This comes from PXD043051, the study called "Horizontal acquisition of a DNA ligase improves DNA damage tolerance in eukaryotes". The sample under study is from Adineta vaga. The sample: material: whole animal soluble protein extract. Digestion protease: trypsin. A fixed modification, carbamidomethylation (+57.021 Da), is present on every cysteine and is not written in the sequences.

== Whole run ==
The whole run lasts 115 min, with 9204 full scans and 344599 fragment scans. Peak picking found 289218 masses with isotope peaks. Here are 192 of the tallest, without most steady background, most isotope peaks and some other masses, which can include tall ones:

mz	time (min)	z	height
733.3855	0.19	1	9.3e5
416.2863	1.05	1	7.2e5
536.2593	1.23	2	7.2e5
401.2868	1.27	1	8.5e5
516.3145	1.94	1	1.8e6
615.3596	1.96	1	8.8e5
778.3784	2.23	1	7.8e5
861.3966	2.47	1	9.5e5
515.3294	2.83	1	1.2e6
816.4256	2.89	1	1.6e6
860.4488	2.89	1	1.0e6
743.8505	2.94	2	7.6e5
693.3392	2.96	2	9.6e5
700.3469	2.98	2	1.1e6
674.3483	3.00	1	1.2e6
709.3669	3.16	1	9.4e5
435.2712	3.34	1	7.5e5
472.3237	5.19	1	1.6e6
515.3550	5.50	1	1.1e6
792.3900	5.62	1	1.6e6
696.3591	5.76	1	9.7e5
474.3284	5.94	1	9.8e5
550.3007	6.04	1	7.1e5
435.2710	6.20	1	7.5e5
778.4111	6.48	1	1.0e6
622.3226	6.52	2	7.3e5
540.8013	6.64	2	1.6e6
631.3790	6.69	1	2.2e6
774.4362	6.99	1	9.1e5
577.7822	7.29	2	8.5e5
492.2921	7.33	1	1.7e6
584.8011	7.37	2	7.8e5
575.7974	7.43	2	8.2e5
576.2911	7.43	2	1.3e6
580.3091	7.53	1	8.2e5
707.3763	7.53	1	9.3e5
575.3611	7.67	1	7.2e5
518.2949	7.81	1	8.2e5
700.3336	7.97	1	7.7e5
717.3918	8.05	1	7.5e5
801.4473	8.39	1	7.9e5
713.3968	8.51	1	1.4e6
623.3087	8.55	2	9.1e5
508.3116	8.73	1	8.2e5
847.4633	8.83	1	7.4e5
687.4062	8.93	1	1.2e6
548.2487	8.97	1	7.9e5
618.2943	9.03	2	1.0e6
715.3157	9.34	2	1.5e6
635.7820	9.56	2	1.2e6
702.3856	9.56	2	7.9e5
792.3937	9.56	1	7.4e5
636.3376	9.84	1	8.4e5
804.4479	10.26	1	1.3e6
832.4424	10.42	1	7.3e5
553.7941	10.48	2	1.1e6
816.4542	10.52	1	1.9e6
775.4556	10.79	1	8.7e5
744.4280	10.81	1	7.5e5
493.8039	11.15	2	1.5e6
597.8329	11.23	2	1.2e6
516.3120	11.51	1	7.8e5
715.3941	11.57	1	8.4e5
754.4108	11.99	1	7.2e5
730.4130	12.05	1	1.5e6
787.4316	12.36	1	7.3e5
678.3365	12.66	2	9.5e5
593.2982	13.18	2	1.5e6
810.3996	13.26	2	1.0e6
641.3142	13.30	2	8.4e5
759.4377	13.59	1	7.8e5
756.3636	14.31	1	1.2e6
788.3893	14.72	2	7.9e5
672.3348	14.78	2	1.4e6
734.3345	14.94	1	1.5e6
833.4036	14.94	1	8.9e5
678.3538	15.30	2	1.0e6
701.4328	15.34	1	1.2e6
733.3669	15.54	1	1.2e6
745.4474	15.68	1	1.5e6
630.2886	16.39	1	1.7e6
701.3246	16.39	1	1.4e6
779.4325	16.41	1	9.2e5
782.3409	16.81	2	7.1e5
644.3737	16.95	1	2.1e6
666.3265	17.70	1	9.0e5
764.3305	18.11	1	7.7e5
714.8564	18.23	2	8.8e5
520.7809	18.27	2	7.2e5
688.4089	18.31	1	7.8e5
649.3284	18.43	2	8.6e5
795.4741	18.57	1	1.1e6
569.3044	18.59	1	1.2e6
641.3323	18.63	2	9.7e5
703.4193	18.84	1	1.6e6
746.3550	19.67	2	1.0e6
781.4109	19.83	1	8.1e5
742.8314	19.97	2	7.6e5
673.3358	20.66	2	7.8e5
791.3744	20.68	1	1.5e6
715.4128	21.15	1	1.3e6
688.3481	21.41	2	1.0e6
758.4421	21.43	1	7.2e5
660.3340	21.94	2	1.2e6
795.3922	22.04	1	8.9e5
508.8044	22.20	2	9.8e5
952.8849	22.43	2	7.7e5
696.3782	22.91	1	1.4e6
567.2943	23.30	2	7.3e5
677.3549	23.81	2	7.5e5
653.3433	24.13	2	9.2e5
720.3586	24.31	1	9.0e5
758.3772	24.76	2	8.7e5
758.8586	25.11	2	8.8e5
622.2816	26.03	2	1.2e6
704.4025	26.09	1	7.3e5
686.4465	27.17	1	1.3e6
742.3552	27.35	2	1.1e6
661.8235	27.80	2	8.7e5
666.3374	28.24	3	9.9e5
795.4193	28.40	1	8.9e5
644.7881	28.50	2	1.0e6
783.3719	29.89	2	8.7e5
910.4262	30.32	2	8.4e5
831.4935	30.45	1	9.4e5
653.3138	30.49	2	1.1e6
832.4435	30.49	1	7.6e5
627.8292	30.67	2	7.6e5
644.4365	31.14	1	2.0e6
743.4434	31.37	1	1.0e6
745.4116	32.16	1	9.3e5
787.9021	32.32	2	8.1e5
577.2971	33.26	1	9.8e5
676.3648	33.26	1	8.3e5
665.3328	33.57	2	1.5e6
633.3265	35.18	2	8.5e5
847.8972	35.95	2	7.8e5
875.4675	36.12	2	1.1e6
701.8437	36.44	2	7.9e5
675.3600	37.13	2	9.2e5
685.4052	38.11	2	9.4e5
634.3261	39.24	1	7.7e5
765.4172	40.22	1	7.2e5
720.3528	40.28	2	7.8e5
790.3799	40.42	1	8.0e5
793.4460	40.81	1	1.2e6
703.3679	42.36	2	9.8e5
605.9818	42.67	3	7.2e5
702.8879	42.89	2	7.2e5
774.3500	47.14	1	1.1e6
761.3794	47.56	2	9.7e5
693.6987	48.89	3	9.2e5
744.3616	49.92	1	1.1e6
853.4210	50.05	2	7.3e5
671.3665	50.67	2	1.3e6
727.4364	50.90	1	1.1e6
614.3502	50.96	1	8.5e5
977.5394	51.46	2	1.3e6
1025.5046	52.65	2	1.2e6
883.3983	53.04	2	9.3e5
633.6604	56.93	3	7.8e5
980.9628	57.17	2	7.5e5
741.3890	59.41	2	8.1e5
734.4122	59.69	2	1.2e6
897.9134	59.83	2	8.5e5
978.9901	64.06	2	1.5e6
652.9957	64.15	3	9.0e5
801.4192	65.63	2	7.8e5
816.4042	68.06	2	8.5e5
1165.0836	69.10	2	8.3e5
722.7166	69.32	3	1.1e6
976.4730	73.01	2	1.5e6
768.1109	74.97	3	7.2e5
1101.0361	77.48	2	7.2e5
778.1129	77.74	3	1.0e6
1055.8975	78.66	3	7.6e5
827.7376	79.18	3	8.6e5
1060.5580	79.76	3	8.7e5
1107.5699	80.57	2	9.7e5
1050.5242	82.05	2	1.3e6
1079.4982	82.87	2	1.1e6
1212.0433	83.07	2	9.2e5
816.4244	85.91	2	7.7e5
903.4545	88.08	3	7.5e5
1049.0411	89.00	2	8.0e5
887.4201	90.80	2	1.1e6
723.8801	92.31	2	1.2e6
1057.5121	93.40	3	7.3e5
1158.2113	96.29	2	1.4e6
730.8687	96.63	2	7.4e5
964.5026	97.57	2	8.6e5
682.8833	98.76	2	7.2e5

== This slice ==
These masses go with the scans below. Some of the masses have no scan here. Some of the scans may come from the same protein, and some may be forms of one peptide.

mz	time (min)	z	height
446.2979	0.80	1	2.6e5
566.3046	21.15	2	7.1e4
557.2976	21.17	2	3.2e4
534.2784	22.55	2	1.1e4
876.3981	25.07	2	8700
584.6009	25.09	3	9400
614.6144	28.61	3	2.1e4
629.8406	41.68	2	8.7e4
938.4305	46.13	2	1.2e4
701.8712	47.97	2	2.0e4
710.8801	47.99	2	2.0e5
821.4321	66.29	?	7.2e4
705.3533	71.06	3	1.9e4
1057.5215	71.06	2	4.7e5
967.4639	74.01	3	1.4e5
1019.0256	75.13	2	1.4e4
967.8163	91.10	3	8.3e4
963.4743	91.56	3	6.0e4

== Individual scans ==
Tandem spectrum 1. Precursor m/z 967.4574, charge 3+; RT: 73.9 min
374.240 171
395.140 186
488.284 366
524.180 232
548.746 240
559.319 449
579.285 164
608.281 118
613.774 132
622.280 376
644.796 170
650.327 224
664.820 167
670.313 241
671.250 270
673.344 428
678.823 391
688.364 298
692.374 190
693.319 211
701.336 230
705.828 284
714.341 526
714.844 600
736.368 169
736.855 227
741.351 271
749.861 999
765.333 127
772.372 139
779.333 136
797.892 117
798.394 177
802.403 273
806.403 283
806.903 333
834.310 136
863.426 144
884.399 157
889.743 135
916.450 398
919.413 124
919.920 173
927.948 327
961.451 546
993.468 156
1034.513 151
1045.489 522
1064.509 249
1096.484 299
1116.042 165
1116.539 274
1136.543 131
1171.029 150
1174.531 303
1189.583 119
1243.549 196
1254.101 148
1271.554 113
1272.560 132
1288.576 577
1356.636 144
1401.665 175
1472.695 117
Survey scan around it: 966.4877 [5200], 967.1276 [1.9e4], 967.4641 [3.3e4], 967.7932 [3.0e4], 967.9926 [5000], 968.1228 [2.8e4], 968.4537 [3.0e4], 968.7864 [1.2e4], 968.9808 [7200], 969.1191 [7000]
Top candidate: unidentified

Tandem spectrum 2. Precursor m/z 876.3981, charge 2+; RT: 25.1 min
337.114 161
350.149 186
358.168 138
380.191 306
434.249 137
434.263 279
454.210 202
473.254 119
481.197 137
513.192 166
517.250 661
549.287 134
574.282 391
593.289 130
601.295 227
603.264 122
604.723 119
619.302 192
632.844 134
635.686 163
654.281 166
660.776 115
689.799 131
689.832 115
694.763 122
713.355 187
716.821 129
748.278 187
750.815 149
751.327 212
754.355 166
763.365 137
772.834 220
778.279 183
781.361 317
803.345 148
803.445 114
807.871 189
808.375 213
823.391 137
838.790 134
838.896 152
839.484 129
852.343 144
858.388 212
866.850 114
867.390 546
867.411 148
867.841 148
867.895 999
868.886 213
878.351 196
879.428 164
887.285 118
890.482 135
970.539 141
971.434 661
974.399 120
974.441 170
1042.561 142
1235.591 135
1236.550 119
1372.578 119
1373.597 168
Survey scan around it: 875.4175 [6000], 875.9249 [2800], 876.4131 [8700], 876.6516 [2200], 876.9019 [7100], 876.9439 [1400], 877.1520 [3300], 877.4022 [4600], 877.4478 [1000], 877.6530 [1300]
Top candidate: HELHTYGSDYDLSSK
ID confidence: almost certain
What each peak is:
ion	m/z
y4	434.263
y5	549.287
y9	971.434
y12	1372.578
y14++	807.871
b3	380.191
b4	517.250
b6	781.361
b14++	803.345
b6-H2O	763.365
b8-H2O++	454.210
b13-H2O++	750.815
prec-H2O++	867.390
prec-NH3++	867.895
y14++ M+1	808.375

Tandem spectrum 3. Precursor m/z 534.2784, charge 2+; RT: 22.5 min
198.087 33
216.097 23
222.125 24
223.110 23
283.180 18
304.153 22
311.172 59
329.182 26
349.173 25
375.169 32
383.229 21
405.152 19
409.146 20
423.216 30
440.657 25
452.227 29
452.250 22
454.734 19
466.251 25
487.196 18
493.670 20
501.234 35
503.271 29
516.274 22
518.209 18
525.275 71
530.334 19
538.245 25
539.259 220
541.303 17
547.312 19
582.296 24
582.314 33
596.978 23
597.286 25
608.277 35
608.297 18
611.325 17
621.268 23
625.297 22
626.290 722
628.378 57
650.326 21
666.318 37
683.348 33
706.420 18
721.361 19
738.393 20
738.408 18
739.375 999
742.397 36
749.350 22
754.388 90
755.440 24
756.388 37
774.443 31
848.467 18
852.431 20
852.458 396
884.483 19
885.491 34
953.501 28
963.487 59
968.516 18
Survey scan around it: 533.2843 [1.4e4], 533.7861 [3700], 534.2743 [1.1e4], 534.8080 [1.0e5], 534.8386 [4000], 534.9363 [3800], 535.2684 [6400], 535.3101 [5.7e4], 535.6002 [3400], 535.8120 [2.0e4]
Top candidate: NTIISSYNR
ID confidence: almost certain
What each peak is:
ion	m/z
y3	452.227
y4	539.259
y5	626.290
y6	739.375
y7	852.458
y8	953.501
b2	216.097
b3	329.182
y5-H2O	608.277
y6-H2O	721.361
b2-H2O	198.087
b3-H2O	311.172
prec-H2O++	525.275

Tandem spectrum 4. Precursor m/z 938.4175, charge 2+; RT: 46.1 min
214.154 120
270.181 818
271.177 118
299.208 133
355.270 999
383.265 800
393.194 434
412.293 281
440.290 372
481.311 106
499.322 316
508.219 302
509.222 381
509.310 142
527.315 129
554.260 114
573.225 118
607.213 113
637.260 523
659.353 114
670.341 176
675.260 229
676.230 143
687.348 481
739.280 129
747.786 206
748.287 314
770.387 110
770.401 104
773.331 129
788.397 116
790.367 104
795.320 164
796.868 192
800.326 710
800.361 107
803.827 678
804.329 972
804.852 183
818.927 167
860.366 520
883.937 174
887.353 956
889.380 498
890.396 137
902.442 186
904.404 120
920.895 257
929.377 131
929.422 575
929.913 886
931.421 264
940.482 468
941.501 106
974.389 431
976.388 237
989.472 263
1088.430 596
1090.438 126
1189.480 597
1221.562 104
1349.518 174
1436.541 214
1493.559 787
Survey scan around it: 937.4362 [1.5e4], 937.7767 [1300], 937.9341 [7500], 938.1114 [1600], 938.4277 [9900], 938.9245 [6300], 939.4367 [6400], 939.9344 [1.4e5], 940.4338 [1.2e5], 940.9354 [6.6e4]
Top candidate: VGLIGSCTNSSYEDM[+15.9949]AR
ID confidence: almost certain
What each peak is:
ion	m/z
y3	393.194
y4	508.219
y5	637.260
y6	800.326
y7	887.353
y8	974.389
y9	1088.430
y10	1189.480
y11	1349.518
y11++	675.260
y12	1436.541
y13	1493.559
y14++	803.827
y15++	860.366
b3	270.181
b4	383.265
b5	440.290
b6	527.315
b7	687.348
b8	788.397
b9	902.442
b10	989.472
y14-NH3++	795.320
b6-H2O	509.310
b8-H2O	770.387
b12-H2O	1221.562
a4	355.270
a5	412.293
a6	499.322
a7	659.353
y14++ M+1	804.329

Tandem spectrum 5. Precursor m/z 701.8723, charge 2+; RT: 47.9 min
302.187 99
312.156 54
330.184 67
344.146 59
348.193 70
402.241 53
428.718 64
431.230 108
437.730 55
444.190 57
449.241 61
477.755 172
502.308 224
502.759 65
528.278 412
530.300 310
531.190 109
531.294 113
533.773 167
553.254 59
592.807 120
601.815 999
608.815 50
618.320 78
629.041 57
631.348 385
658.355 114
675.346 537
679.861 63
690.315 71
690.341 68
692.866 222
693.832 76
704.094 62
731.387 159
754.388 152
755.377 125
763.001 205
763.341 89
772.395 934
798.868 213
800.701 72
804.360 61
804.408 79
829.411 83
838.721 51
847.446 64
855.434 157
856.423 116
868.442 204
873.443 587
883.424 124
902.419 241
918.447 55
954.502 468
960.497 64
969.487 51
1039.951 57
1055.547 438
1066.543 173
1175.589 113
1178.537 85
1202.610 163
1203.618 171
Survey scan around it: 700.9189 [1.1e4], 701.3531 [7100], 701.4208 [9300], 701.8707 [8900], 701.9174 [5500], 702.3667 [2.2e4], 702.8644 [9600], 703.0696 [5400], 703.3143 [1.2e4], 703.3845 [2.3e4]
Top candidate: SLFTVT[-18.0106]PGSEQVR
ID confidence: less likely
What each peak is:
ion	m/z
y3	402.241
y4	531.294
y5	618.320
y6	675.346
y7	772.395
y8	855.434
y9	954.502
y9++	477.755
y10	1055.547
y10++	528.278
y11	1202.610
y11++	601.815
y12++	658.355
b3	348.193
b4	449.241
b6	631.348
y7-H2O	754.388
y7-NH3	755.377
y11-H2O++	592.807
b3-H2O	330.184
b4-H2O	431.230
b5-H2O	530.300
prec-H2O++	692.866
y11 M+1	1203.618

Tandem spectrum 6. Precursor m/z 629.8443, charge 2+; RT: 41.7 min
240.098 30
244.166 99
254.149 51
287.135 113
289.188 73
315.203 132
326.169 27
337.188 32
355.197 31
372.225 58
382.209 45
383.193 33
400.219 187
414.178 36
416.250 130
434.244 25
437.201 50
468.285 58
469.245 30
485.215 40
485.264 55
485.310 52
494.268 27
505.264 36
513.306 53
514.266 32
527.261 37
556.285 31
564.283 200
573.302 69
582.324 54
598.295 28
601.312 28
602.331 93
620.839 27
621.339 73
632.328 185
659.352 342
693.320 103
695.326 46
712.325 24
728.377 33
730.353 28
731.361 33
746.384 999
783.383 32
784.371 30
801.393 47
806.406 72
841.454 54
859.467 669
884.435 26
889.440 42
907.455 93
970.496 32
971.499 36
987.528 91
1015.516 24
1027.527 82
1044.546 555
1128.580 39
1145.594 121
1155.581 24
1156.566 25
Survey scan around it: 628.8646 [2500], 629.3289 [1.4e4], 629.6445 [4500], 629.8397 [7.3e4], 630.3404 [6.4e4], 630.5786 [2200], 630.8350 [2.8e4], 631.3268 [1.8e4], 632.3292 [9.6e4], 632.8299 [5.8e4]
Top candidate: LTGQLSGWTAPK
ID confidence: almost certain
What each peak is:
ion	m/z
y2	244.166
y3	315.203
y4	416.250
y5	602.331
y6	659.352
y7	746.384
y8	859.467
y9	987.528
y9++	494.268
y10	1044.546
y11	1145.594
y11++	573.302
b4	400.219
b5	513.306
b10	1015.516
y7-H2O	728.377
y8-H2O	841.454
y9-NH3	970.496
y9-H2O++	485.264
y10-NH3	1027.527
y10-NH3++	514.266
y11-NH3	1128.580
b3-H2O	254.149
b4-H2O	382.209
b4-NH3	383.193
b6-H2O	582.324
a4	372.225
a5	485.310
prec-H2O++	620.839
internal TGQ	287.135
y9-NH3 M+1	971.499

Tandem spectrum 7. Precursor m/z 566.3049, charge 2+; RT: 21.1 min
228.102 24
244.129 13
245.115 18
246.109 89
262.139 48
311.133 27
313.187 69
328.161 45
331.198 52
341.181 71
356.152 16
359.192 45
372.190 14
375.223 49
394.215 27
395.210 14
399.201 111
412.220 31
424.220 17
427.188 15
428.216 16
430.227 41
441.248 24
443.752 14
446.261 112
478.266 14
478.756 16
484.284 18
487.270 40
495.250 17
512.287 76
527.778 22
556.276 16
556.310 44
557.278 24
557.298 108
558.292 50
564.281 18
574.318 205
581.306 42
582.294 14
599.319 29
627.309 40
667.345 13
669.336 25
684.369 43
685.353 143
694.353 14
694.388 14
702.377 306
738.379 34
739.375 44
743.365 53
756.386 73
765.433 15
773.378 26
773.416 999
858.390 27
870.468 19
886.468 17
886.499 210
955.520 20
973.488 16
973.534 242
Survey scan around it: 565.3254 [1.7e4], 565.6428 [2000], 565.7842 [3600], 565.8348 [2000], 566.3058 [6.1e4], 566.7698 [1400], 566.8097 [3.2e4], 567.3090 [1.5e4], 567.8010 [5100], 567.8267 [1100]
Top candidate: SASIAQQAIDK
ID confidence: almost certain
What each peak is:
ion	m/z
y2	262.139
y3	375.223
y4	446.261
y5	574.318
y6	702.377
y7	773.416
y8	886.499
y8++	443.752
y9	973.534
y9++	487.270
b3	246.109
b4	359.192
b5	430.227
b6	558.292
b9	870.468
y2-H2O	244.129
y2-NH3	245.115
y5-H2O	556.310
y6-H2O	684.369
y6-NH3	685.353
y7-NH3	756.386
y9-H2O	955.520
y9-H2O++	478.266
y9-NH3++	478.756
b4-H2O	341.181
b5-H2O	412.220
b8-H2O	739.375
a4	331.198
prec-H2O++	557.298
internal IAQ	313.187
internal AQQ	328.161
internal AQQA	399.201
internal QAID	428.216
internal IAQQ	441.248

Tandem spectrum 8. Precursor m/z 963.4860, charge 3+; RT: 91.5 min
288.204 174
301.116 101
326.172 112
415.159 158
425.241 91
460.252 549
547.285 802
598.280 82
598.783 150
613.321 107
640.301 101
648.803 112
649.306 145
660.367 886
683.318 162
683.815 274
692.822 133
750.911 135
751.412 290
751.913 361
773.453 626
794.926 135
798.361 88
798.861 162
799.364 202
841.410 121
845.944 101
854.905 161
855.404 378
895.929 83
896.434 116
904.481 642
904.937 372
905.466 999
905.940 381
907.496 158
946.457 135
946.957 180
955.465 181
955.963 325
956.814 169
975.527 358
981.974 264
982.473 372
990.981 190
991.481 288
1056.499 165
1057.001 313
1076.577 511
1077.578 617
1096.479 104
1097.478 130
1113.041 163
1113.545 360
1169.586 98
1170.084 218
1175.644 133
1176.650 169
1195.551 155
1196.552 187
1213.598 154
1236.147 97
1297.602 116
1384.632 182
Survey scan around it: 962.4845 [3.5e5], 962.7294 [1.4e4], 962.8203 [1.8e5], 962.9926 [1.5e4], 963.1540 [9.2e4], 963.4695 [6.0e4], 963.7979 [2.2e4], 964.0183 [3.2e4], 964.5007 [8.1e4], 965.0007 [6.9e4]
Top candidate: NDANPQTHAFVTSPDLVTAM[+15.9949]VLSGDLR isolated at M+3
ID confidence: highly likely
What each peak is:
ion	m/z
y2	288.204
y4	460.252
y5	547.285
y6	660.367
y14++	751.913
y16++	845.944
y23++	1236.147
b3	301.116
b4	415.159
b10	1096.479
b11	1195.551
b11++	598.280
b12++	648.803
b15++	798.361
b16++	854.905
b21++	1113.545
b22++	1170.084
b23++	1213.598
b12-NH3++	640.301
b13-H2O++	683.318
b13-NH3++	683.815
b17-NH3++	895.929
b18-NH3++	946.457
b19-NH3++	981.974
prec-NH3+++	956.814
internal PDL	326.172
internal PDLV	425.241
b11++ M+1	598.783
b12++ M+1	649.306
b15++ M+1	798.861
b15++ M+2	799.364
b16++ M+1	855.404
b17-NH3++ M+1	896.434
b18-NH3++ M+1	946.957
b19-NH3++ M+1	982.473
b10 M+1	1097.478
b11 M+1	1196.552

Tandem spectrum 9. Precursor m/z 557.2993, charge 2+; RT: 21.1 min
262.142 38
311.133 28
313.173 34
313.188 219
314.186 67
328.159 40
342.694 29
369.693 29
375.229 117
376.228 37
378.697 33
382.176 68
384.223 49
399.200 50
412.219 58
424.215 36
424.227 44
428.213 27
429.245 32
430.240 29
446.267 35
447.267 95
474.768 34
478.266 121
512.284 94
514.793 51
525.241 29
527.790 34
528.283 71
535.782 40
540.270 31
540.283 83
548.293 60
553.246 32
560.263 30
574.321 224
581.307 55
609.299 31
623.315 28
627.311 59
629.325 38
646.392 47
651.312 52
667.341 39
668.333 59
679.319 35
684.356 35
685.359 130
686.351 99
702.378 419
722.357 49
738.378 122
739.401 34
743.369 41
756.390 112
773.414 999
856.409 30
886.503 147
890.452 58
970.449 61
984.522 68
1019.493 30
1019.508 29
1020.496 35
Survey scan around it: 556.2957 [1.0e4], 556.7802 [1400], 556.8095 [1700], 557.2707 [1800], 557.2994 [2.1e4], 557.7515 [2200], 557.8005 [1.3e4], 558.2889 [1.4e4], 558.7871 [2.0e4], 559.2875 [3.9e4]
Relative to scan 7, this peptide measures about 18.01 Da lighter. The peaks in common include that scan's y2, y3, y4, y5, y6, y7 and y8. Shifted by that mass, divided by the ion's charge: that scan's b5 to 412.219, b6 to 540.283, y9++ to 478.266.
Top candidate: SAS[-18.0106]IAQQAIDK
ID confidence: more likely than not
Next best: S[-18.0106]ASIAQQAIDK [less likely]
Same sequence; the site is what is uncertain.
What each peak is (best match):
ion	m/z
y2	262.142
y3	375.229
y4	446.267
y5	574.321
y6	702.378
y7	773.414
y8	886.503
y9++	478.266
b5	412.219
b6	540.283
b7	668.333
y6-H2O	684.356
y6-NH3	685.359
y6-H2O++	342.694
y7-NH3	756.390
y7-NH3++	378.697
b7-NH3	651.312
b8-NH3	722.357
a5	384.223
a6	512.284
prec-H2O++	548.293
internal IAQ	313.188
internal AQQA	399.200
internal QAID	428.213

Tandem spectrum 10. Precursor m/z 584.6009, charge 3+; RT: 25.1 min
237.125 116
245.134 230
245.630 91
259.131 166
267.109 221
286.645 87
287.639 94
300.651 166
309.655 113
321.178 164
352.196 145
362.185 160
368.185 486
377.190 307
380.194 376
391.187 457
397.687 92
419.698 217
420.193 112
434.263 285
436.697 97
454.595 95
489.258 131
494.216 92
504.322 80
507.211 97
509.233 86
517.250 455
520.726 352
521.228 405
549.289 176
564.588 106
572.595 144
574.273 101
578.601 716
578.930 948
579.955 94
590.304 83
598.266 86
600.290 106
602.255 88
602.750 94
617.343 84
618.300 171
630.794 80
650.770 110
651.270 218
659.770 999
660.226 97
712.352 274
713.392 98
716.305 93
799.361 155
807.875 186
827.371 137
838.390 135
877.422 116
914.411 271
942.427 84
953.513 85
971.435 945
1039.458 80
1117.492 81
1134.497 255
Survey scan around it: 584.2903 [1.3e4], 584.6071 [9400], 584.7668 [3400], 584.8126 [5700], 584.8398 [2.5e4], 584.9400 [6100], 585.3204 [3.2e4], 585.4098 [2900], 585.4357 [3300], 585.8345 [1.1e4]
Same neutral mass as scan 2, in a different charge state and at about the same time. The peaks in common include that scan's b3, b4, y4, y5, y9 and y14++.
Top candidate: HELHTYGSDYDLSSK
ID confidence: almost certain
What each peak is:
ion	m/z
y3	321.178
y4	434.263
y5	549.289
y6	712.352
y7	827.371
y8	914.411
y9	971.435
y10	1134.497
y14++	807.875
b2	267.109
b3	380.194
b4	517.250
b4++	259.131
b5	618.300
b5++	309.655
b6++	391.187
b7	838.390
b7++	419.698
b9++	520.726
b10++	602.255
b11++	659.770
b12++	716.305
y14-NH3++	799.361
b3-H2O	362.185
b5-H2O	600.290
b5-H2O++	300.651
b11-H2O++	650.770
a3	352.196
a4	489.258
a5	590.304
prec-H2O+++	578.601
prec-NH3+++	578.930
internal DYDL	507.211
b9++ M+1	521.228

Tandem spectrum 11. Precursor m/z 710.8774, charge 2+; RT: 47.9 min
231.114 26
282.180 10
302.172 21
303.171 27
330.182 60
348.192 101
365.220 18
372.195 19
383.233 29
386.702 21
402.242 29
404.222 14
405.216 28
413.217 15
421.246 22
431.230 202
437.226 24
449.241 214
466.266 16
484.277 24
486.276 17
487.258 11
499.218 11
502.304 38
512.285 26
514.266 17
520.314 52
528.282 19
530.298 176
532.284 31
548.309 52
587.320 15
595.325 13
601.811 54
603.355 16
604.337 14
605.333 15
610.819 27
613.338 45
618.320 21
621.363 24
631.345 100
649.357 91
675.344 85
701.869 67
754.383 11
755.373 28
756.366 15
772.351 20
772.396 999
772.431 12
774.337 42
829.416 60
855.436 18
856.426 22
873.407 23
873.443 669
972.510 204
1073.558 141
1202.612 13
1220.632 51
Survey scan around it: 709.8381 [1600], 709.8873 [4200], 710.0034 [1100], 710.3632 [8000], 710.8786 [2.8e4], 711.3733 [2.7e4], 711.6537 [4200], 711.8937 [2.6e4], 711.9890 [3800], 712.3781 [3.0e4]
Top candidate: SLFTVTPGSEQVR
ID confidence: almost certain
What each peak is:
ion	m/z
y3	402.242
y5	618.320
y6	675.344
y7	772.396
y7++	386.702
y8	873.443
y8++	437.226
y9	972.510
y10	1073.558
y11	1220.632
y11++	610.819
b3	348.192
b4	449.241
b5	548.309
b6	649.357
y4-NH3	514.266
y7-H2O	754.383
y7-NH3	755.373
y8-H2O	855.436
y8-NH3	856.426
y10-H2O++	528.282
y11-H2O	1202.612
y11-H2O++	601.811
b3-H2O	330.182
b4-H2O	431.230
b5-H2O	530.298
b6-H2O	631.345
a4	421.246
a5	520.314
a6	621.363
prec-H2O++	701.869
internal TVT	302.172
internal PGSEQ	499.218

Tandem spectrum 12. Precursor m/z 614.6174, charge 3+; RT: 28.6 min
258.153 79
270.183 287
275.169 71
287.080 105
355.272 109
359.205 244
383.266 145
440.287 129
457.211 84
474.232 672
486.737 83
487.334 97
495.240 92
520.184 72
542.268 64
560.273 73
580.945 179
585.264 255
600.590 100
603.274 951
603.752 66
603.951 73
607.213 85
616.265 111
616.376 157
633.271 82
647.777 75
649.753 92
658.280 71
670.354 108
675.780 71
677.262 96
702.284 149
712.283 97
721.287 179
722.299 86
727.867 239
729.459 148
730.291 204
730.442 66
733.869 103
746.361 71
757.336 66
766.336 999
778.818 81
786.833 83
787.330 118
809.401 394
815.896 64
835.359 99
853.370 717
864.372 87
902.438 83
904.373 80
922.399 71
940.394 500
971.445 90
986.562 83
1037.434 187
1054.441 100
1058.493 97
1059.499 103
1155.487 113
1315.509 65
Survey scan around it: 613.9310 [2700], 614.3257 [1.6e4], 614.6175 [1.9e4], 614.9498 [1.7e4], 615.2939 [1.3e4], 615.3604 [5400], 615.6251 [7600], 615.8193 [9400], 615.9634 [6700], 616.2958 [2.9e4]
Top candidate: VGLIGSCTNSSYED[-18.0106]MAR
ID confidence: about even
Next best: VGLIGSCTNSSYE[-18.0106]DMAR [about even]
Same sequence; the site is what is uncertain.
What each peak is (best match):
ion	m/z
y6	766.336
y7	853.370
y8	940.394
y9	1054.441
y10	1155.487
y11	1315.509
y13++	730.291
y14++	786.833
b3	270.183
b4	383.266
b5	440.287
b9	902.438
y7-H2O	835.359
y11-NH3++	649.753
y13-H2O++	721.287
b10-H2O	971.445
b11-H2O	1058.493
b11-NH3	1059.499
a4	355.272
y14++ M+1	787.330

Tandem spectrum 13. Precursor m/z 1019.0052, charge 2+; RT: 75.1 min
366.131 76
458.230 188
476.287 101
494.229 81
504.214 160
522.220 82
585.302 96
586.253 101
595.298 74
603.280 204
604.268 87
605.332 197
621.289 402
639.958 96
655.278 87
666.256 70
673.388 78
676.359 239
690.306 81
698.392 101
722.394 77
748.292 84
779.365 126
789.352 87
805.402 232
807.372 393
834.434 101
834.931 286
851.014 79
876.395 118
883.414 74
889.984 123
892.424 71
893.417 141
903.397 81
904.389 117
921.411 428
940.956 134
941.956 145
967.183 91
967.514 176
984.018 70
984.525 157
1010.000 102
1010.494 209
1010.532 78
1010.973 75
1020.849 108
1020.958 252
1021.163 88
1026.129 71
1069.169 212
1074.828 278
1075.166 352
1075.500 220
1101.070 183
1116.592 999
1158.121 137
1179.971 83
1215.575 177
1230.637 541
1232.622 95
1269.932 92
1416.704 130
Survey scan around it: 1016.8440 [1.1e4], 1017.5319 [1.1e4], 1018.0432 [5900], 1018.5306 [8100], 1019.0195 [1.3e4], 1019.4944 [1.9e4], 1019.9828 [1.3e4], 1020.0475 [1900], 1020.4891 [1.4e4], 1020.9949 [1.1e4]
Top candidate: GVVDSYWNPTLEAETSLR
ID confidence: almost certain
What each peak is:
ion	m/z
y4	476.287
y5	605.332
y6	676.359
y7	805.402
y10	1116.592
y11	1230.637
y12	1416.704
y16++	940.956
b5	458.230
b6	621.289
b7	807.372
b8	921.411
b6-H2O	603.280
b7-H2O	789.352
b8-H2O	903.397
b8-NH3	904.389
b11-NH3	1215.575
a8	893.417
prec-H2O++	1010.000
prec-NH3++	1010.494
internal DSY	366.131

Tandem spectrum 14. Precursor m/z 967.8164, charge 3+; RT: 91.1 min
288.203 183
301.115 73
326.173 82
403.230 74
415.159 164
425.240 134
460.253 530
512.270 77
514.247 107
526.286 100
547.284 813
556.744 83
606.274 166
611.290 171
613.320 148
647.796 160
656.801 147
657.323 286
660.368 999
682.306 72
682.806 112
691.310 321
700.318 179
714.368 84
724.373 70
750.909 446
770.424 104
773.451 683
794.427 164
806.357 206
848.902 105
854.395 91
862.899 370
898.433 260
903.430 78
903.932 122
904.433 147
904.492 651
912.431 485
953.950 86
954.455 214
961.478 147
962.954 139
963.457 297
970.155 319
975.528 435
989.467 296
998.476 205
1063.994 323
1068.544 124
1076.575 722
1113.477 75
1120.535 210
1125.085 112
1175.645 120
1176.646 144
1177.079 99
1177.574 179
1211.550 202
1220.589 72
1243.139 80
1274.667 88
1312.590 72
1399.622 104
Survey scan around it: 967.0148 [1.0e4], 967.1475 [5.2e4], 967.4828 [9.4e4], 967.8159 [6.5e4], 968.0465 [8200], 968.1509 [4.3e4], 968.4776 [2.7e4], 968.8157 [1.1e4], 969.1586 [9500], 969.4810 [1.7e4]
Top candidate: NDANPQTH[+15.9949]AFVTSPDLVTAM[+15.9949]VLSGDLR
ID confidence: less likely
Next best: NDANP[+15.9949]QTHAFVTSPDLVTAM[+15.9949]VLSGDLR [less likely]
Same sequence; the site is what is uncertain.
What each peak is (best match):
ion	m/z
y2	288.203
y3	403.230
y4	460.253
y5	547.284
y6	660.368
b3	301.115
b4	415.159
b10++	556.744
b11	1211.550
b11++	606.274
b12	1312.590
b12++	656.801
b13	1399.622
b13++	700.318
b15++	806.357
b16++	862.899
b17++	912.431
b18++	962.954
b19++	998.476
b12-H2O++	647.796
b13-H2O++	691.310
b16-NH3++	854.395
b17-H2O++	903.430
b18-H2O++	953.950
b18-NH3++	954.455
b19-H2O++	989.467
internal PDL	326.173
internal PDLV	425.240
internal PDLVT	526.286
b17-H2O++ M+1	903.932
b17-H2O++ M+2	904.433
b18++ M+1	963.457

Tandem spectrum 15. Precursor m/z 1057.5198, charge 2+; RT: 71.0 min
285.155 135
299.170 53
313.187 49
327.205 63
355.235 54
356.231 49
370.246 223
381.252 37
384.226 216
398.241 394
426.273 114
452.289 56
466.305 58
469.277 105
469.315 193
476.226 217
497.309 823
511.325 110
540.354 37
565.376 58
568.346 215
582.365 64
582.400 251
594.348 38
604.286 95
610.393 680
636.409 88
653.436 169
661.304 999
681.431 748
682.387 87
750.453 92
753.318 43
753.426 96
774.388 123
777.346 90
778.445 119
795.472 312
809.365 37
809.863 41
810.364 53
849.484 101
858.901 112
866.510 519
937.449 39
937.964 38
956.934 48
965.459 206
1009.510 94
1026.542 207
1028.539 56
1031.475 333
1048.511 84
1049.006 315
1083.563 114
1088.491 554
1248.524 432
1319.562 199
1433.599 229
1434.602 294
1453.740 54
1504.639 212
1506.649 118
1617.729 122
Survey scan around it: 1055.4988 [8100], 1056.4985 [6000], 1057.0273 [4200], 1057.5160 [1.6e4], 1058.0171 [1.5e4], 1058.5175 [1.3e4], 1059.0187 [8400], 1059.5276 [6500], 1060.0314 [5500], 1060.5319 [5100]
Top candidate: GIGGIVLANACGPCIGQWDR
ID confidence: almost certain
What each peak is:
ion	m/z
y3	476.226
y4	604.286
y5	661.304
y6	774.388
y8	1031.475
y9	1088.491
y10	1248.524
y11	1319.562
y12	1433.599
y13	1504.639
y14	1617.729
y14++	809.365
y15++	858.901
b4	285.155
b5	398.241
b6	497.309
b7	610.393
b8	681.431
b9	795.472
b10	866.510
b11	1026.542
b12	1083.563
b15	1453.740
b9-NH3	778.445
b10-NH3	849.484
b11-NH3	1009.510
a5	370.246
a6	469.315
a7	582.400
a8	653.436
prec-H2O++	1048.511
prec-NH3++	1049.006
internal LAN	299.170
internal GGIV	327.205
y14++ M+1	809.863
y14++ M+2	810.364
y12 M+1	1434.602

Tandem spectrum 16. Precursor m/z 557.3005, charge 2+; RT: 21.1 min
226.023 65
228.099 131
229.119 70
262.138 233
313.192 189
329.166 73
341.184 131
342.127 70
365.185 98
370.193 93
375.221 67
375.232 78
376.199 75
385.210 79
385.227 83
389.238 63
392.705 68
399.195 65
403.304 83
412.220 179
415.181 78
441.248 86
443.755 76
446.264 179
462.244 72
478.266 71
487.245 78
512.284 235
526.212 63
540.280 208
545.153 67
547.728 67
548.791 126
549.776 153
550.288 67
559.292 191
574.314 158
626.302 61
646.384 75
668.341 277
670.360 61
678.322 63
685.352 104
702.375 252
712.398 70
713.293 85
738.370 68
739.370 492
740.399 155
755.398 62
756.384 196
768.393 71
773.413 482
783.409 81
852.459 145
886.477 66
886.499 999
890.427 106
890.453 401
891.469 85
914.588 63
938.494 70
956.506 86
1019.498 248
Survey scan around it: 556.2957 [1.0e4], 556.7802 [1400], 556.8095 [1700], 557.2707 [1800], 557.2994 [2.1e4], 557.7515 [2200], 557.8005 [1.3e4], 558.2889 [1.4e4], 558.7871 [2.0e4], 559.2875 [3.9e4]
Compared with scan 7, this peptide measures about 18.01 Da lighter. The peaks in common include scan 7's y2, y3, y4, y5, y6, y7, y8 and y8++. Shifted by that mass: that scan's b3 to 228.099, b4 to 341.184, b5 to 412.220, b6 to 540.280, b9 to 852.459.
Top candidate: SAS[-18.0106]IAQQAIDK
ID confidence: about even
Next best: S[-18.0106]ASIAQQAIDK [less likely]
Same sequence; the site is what is uncertain.
What each peak is (best match):
ion	m/z
y2	262.138
y3	375.221
y4	446.264
y5	574.314
y6	702.375
y7	773.413
y8	886.499
y8++	443.755
y9++	478.266
b3	228.099
b4	341.184
b5	412.220
b6	540.280
b7	668.341
b8	739.370
b9	852.459
y6-NH3	685.352
y7-H2O	755.398
y7-NH3	756.384
y9-NH3	938.494
a6	512.284
prec-NH3++	548.791
internal ID	229.119
internal IAQQ	441.248

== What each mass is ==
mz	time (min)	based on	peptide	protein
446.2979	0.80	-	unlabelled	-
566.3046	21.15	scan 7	SASIAQQAIDK	a variant or close relative of Aconitate hydratase, mitochondrial (A0A813XQ30)
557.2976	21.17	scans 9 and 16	SAS[-18.0106]IAQQAIDK (site uncertain)	a variant or close relative of Aconitate hydratase, mitochondrial (A0A813XQ30)
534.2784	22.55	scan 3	NTIISSYNR	a variant or close relative of Aconitate hydratase, mitochondrial (A0A813XQ30)
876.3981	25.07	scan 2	HELHTYGSDYDLSSK	Amino acid transporter transmembrane domain-containing protein (A0A814IL62)
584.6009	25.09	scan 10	HELHTYGSDYDLSSK	Amino acid transporter transmembrane domain-containing protein (A0A814IL62)
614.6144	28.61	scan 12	VGLIGSCTNSSYED[-18.0106]MAR (site uncertain)	a variant or close relative of Aconitate hydratase, mitochondrial (A0A813XQ30)
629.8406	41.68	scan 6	LTGQLSGWTAPK	a variant or close relative of Aconitate hydratase, mitochondrial (A0A813XQ30)
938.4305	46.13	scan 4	VGLIGSCTNSSYEDM[+15.9949]AR	a variant or close relative of Aconitate hydratase, mitochondrial (A0A813XQ30)
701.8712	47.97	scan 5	SLFTVT[-18.0106]PGSEQVR (only a guess)	a variant or close relative of Aconitate hydratase, mitochondrial (A0A813XQ30), if the peptide is right
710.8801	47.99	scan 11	SLFTVTPGSEQVR	a variant or close relative of Aconitate hydratase, mitochondrial (A0A813XQ30)
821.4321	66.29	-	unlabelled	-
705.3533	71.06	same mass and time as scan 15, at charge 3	GIGGIVLANACGPCIGQWDR	a variant or close relative of Aconitate hydratase, mitochondrial (A0A813XQ30)
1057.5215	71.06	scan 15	GIGGIVLANACGPCIGQWDR	a variant or close relative of Aconitate hydratase, mitochondrial (A0A813XQ30)
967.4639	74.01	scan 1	unlabelled	-
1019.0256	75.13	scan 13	GVVDSYWNPTLEAETSLR	Amino acid transporter transmembrane domain-containing protein (A0A814IL62)
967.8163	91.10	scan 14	NDANPQTH[+15.9949]AFVTSPDLVTAM[+15.9949]VLSGDLR (only a guess)	a variant or close relative of Aconitate hydratase, mitochondrial (A0A813XQ30), if the peptide is right
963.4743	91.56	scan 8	NDANPQTHAFVTSPDLVTAM[+15.9949]VLSGDLR isolated at M+3	a variant or close relative of Aconitate hydratase, mitochondrial (A0A813XQ30)

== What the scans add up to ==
- Scans 2, 10 and 13: 2 peptides of Amino acid transporter transmembrane domain-containing protein (XAT740_LOCUS14498, A0A814IL62, Adineta ricciae). These scans cover residues 93-107 and 525-542 of its 653 residues.
- Scans 3, 4, 6, 7, 8, 9, 11, 12, 15 and 16: 7 peptides of Aconitate hydratase, mitochondrial (XAT740_LOCUS6923, A0A813XQ30, Adineta ricciae) or of its close relatives. Scans 5 and 14 may belong here too.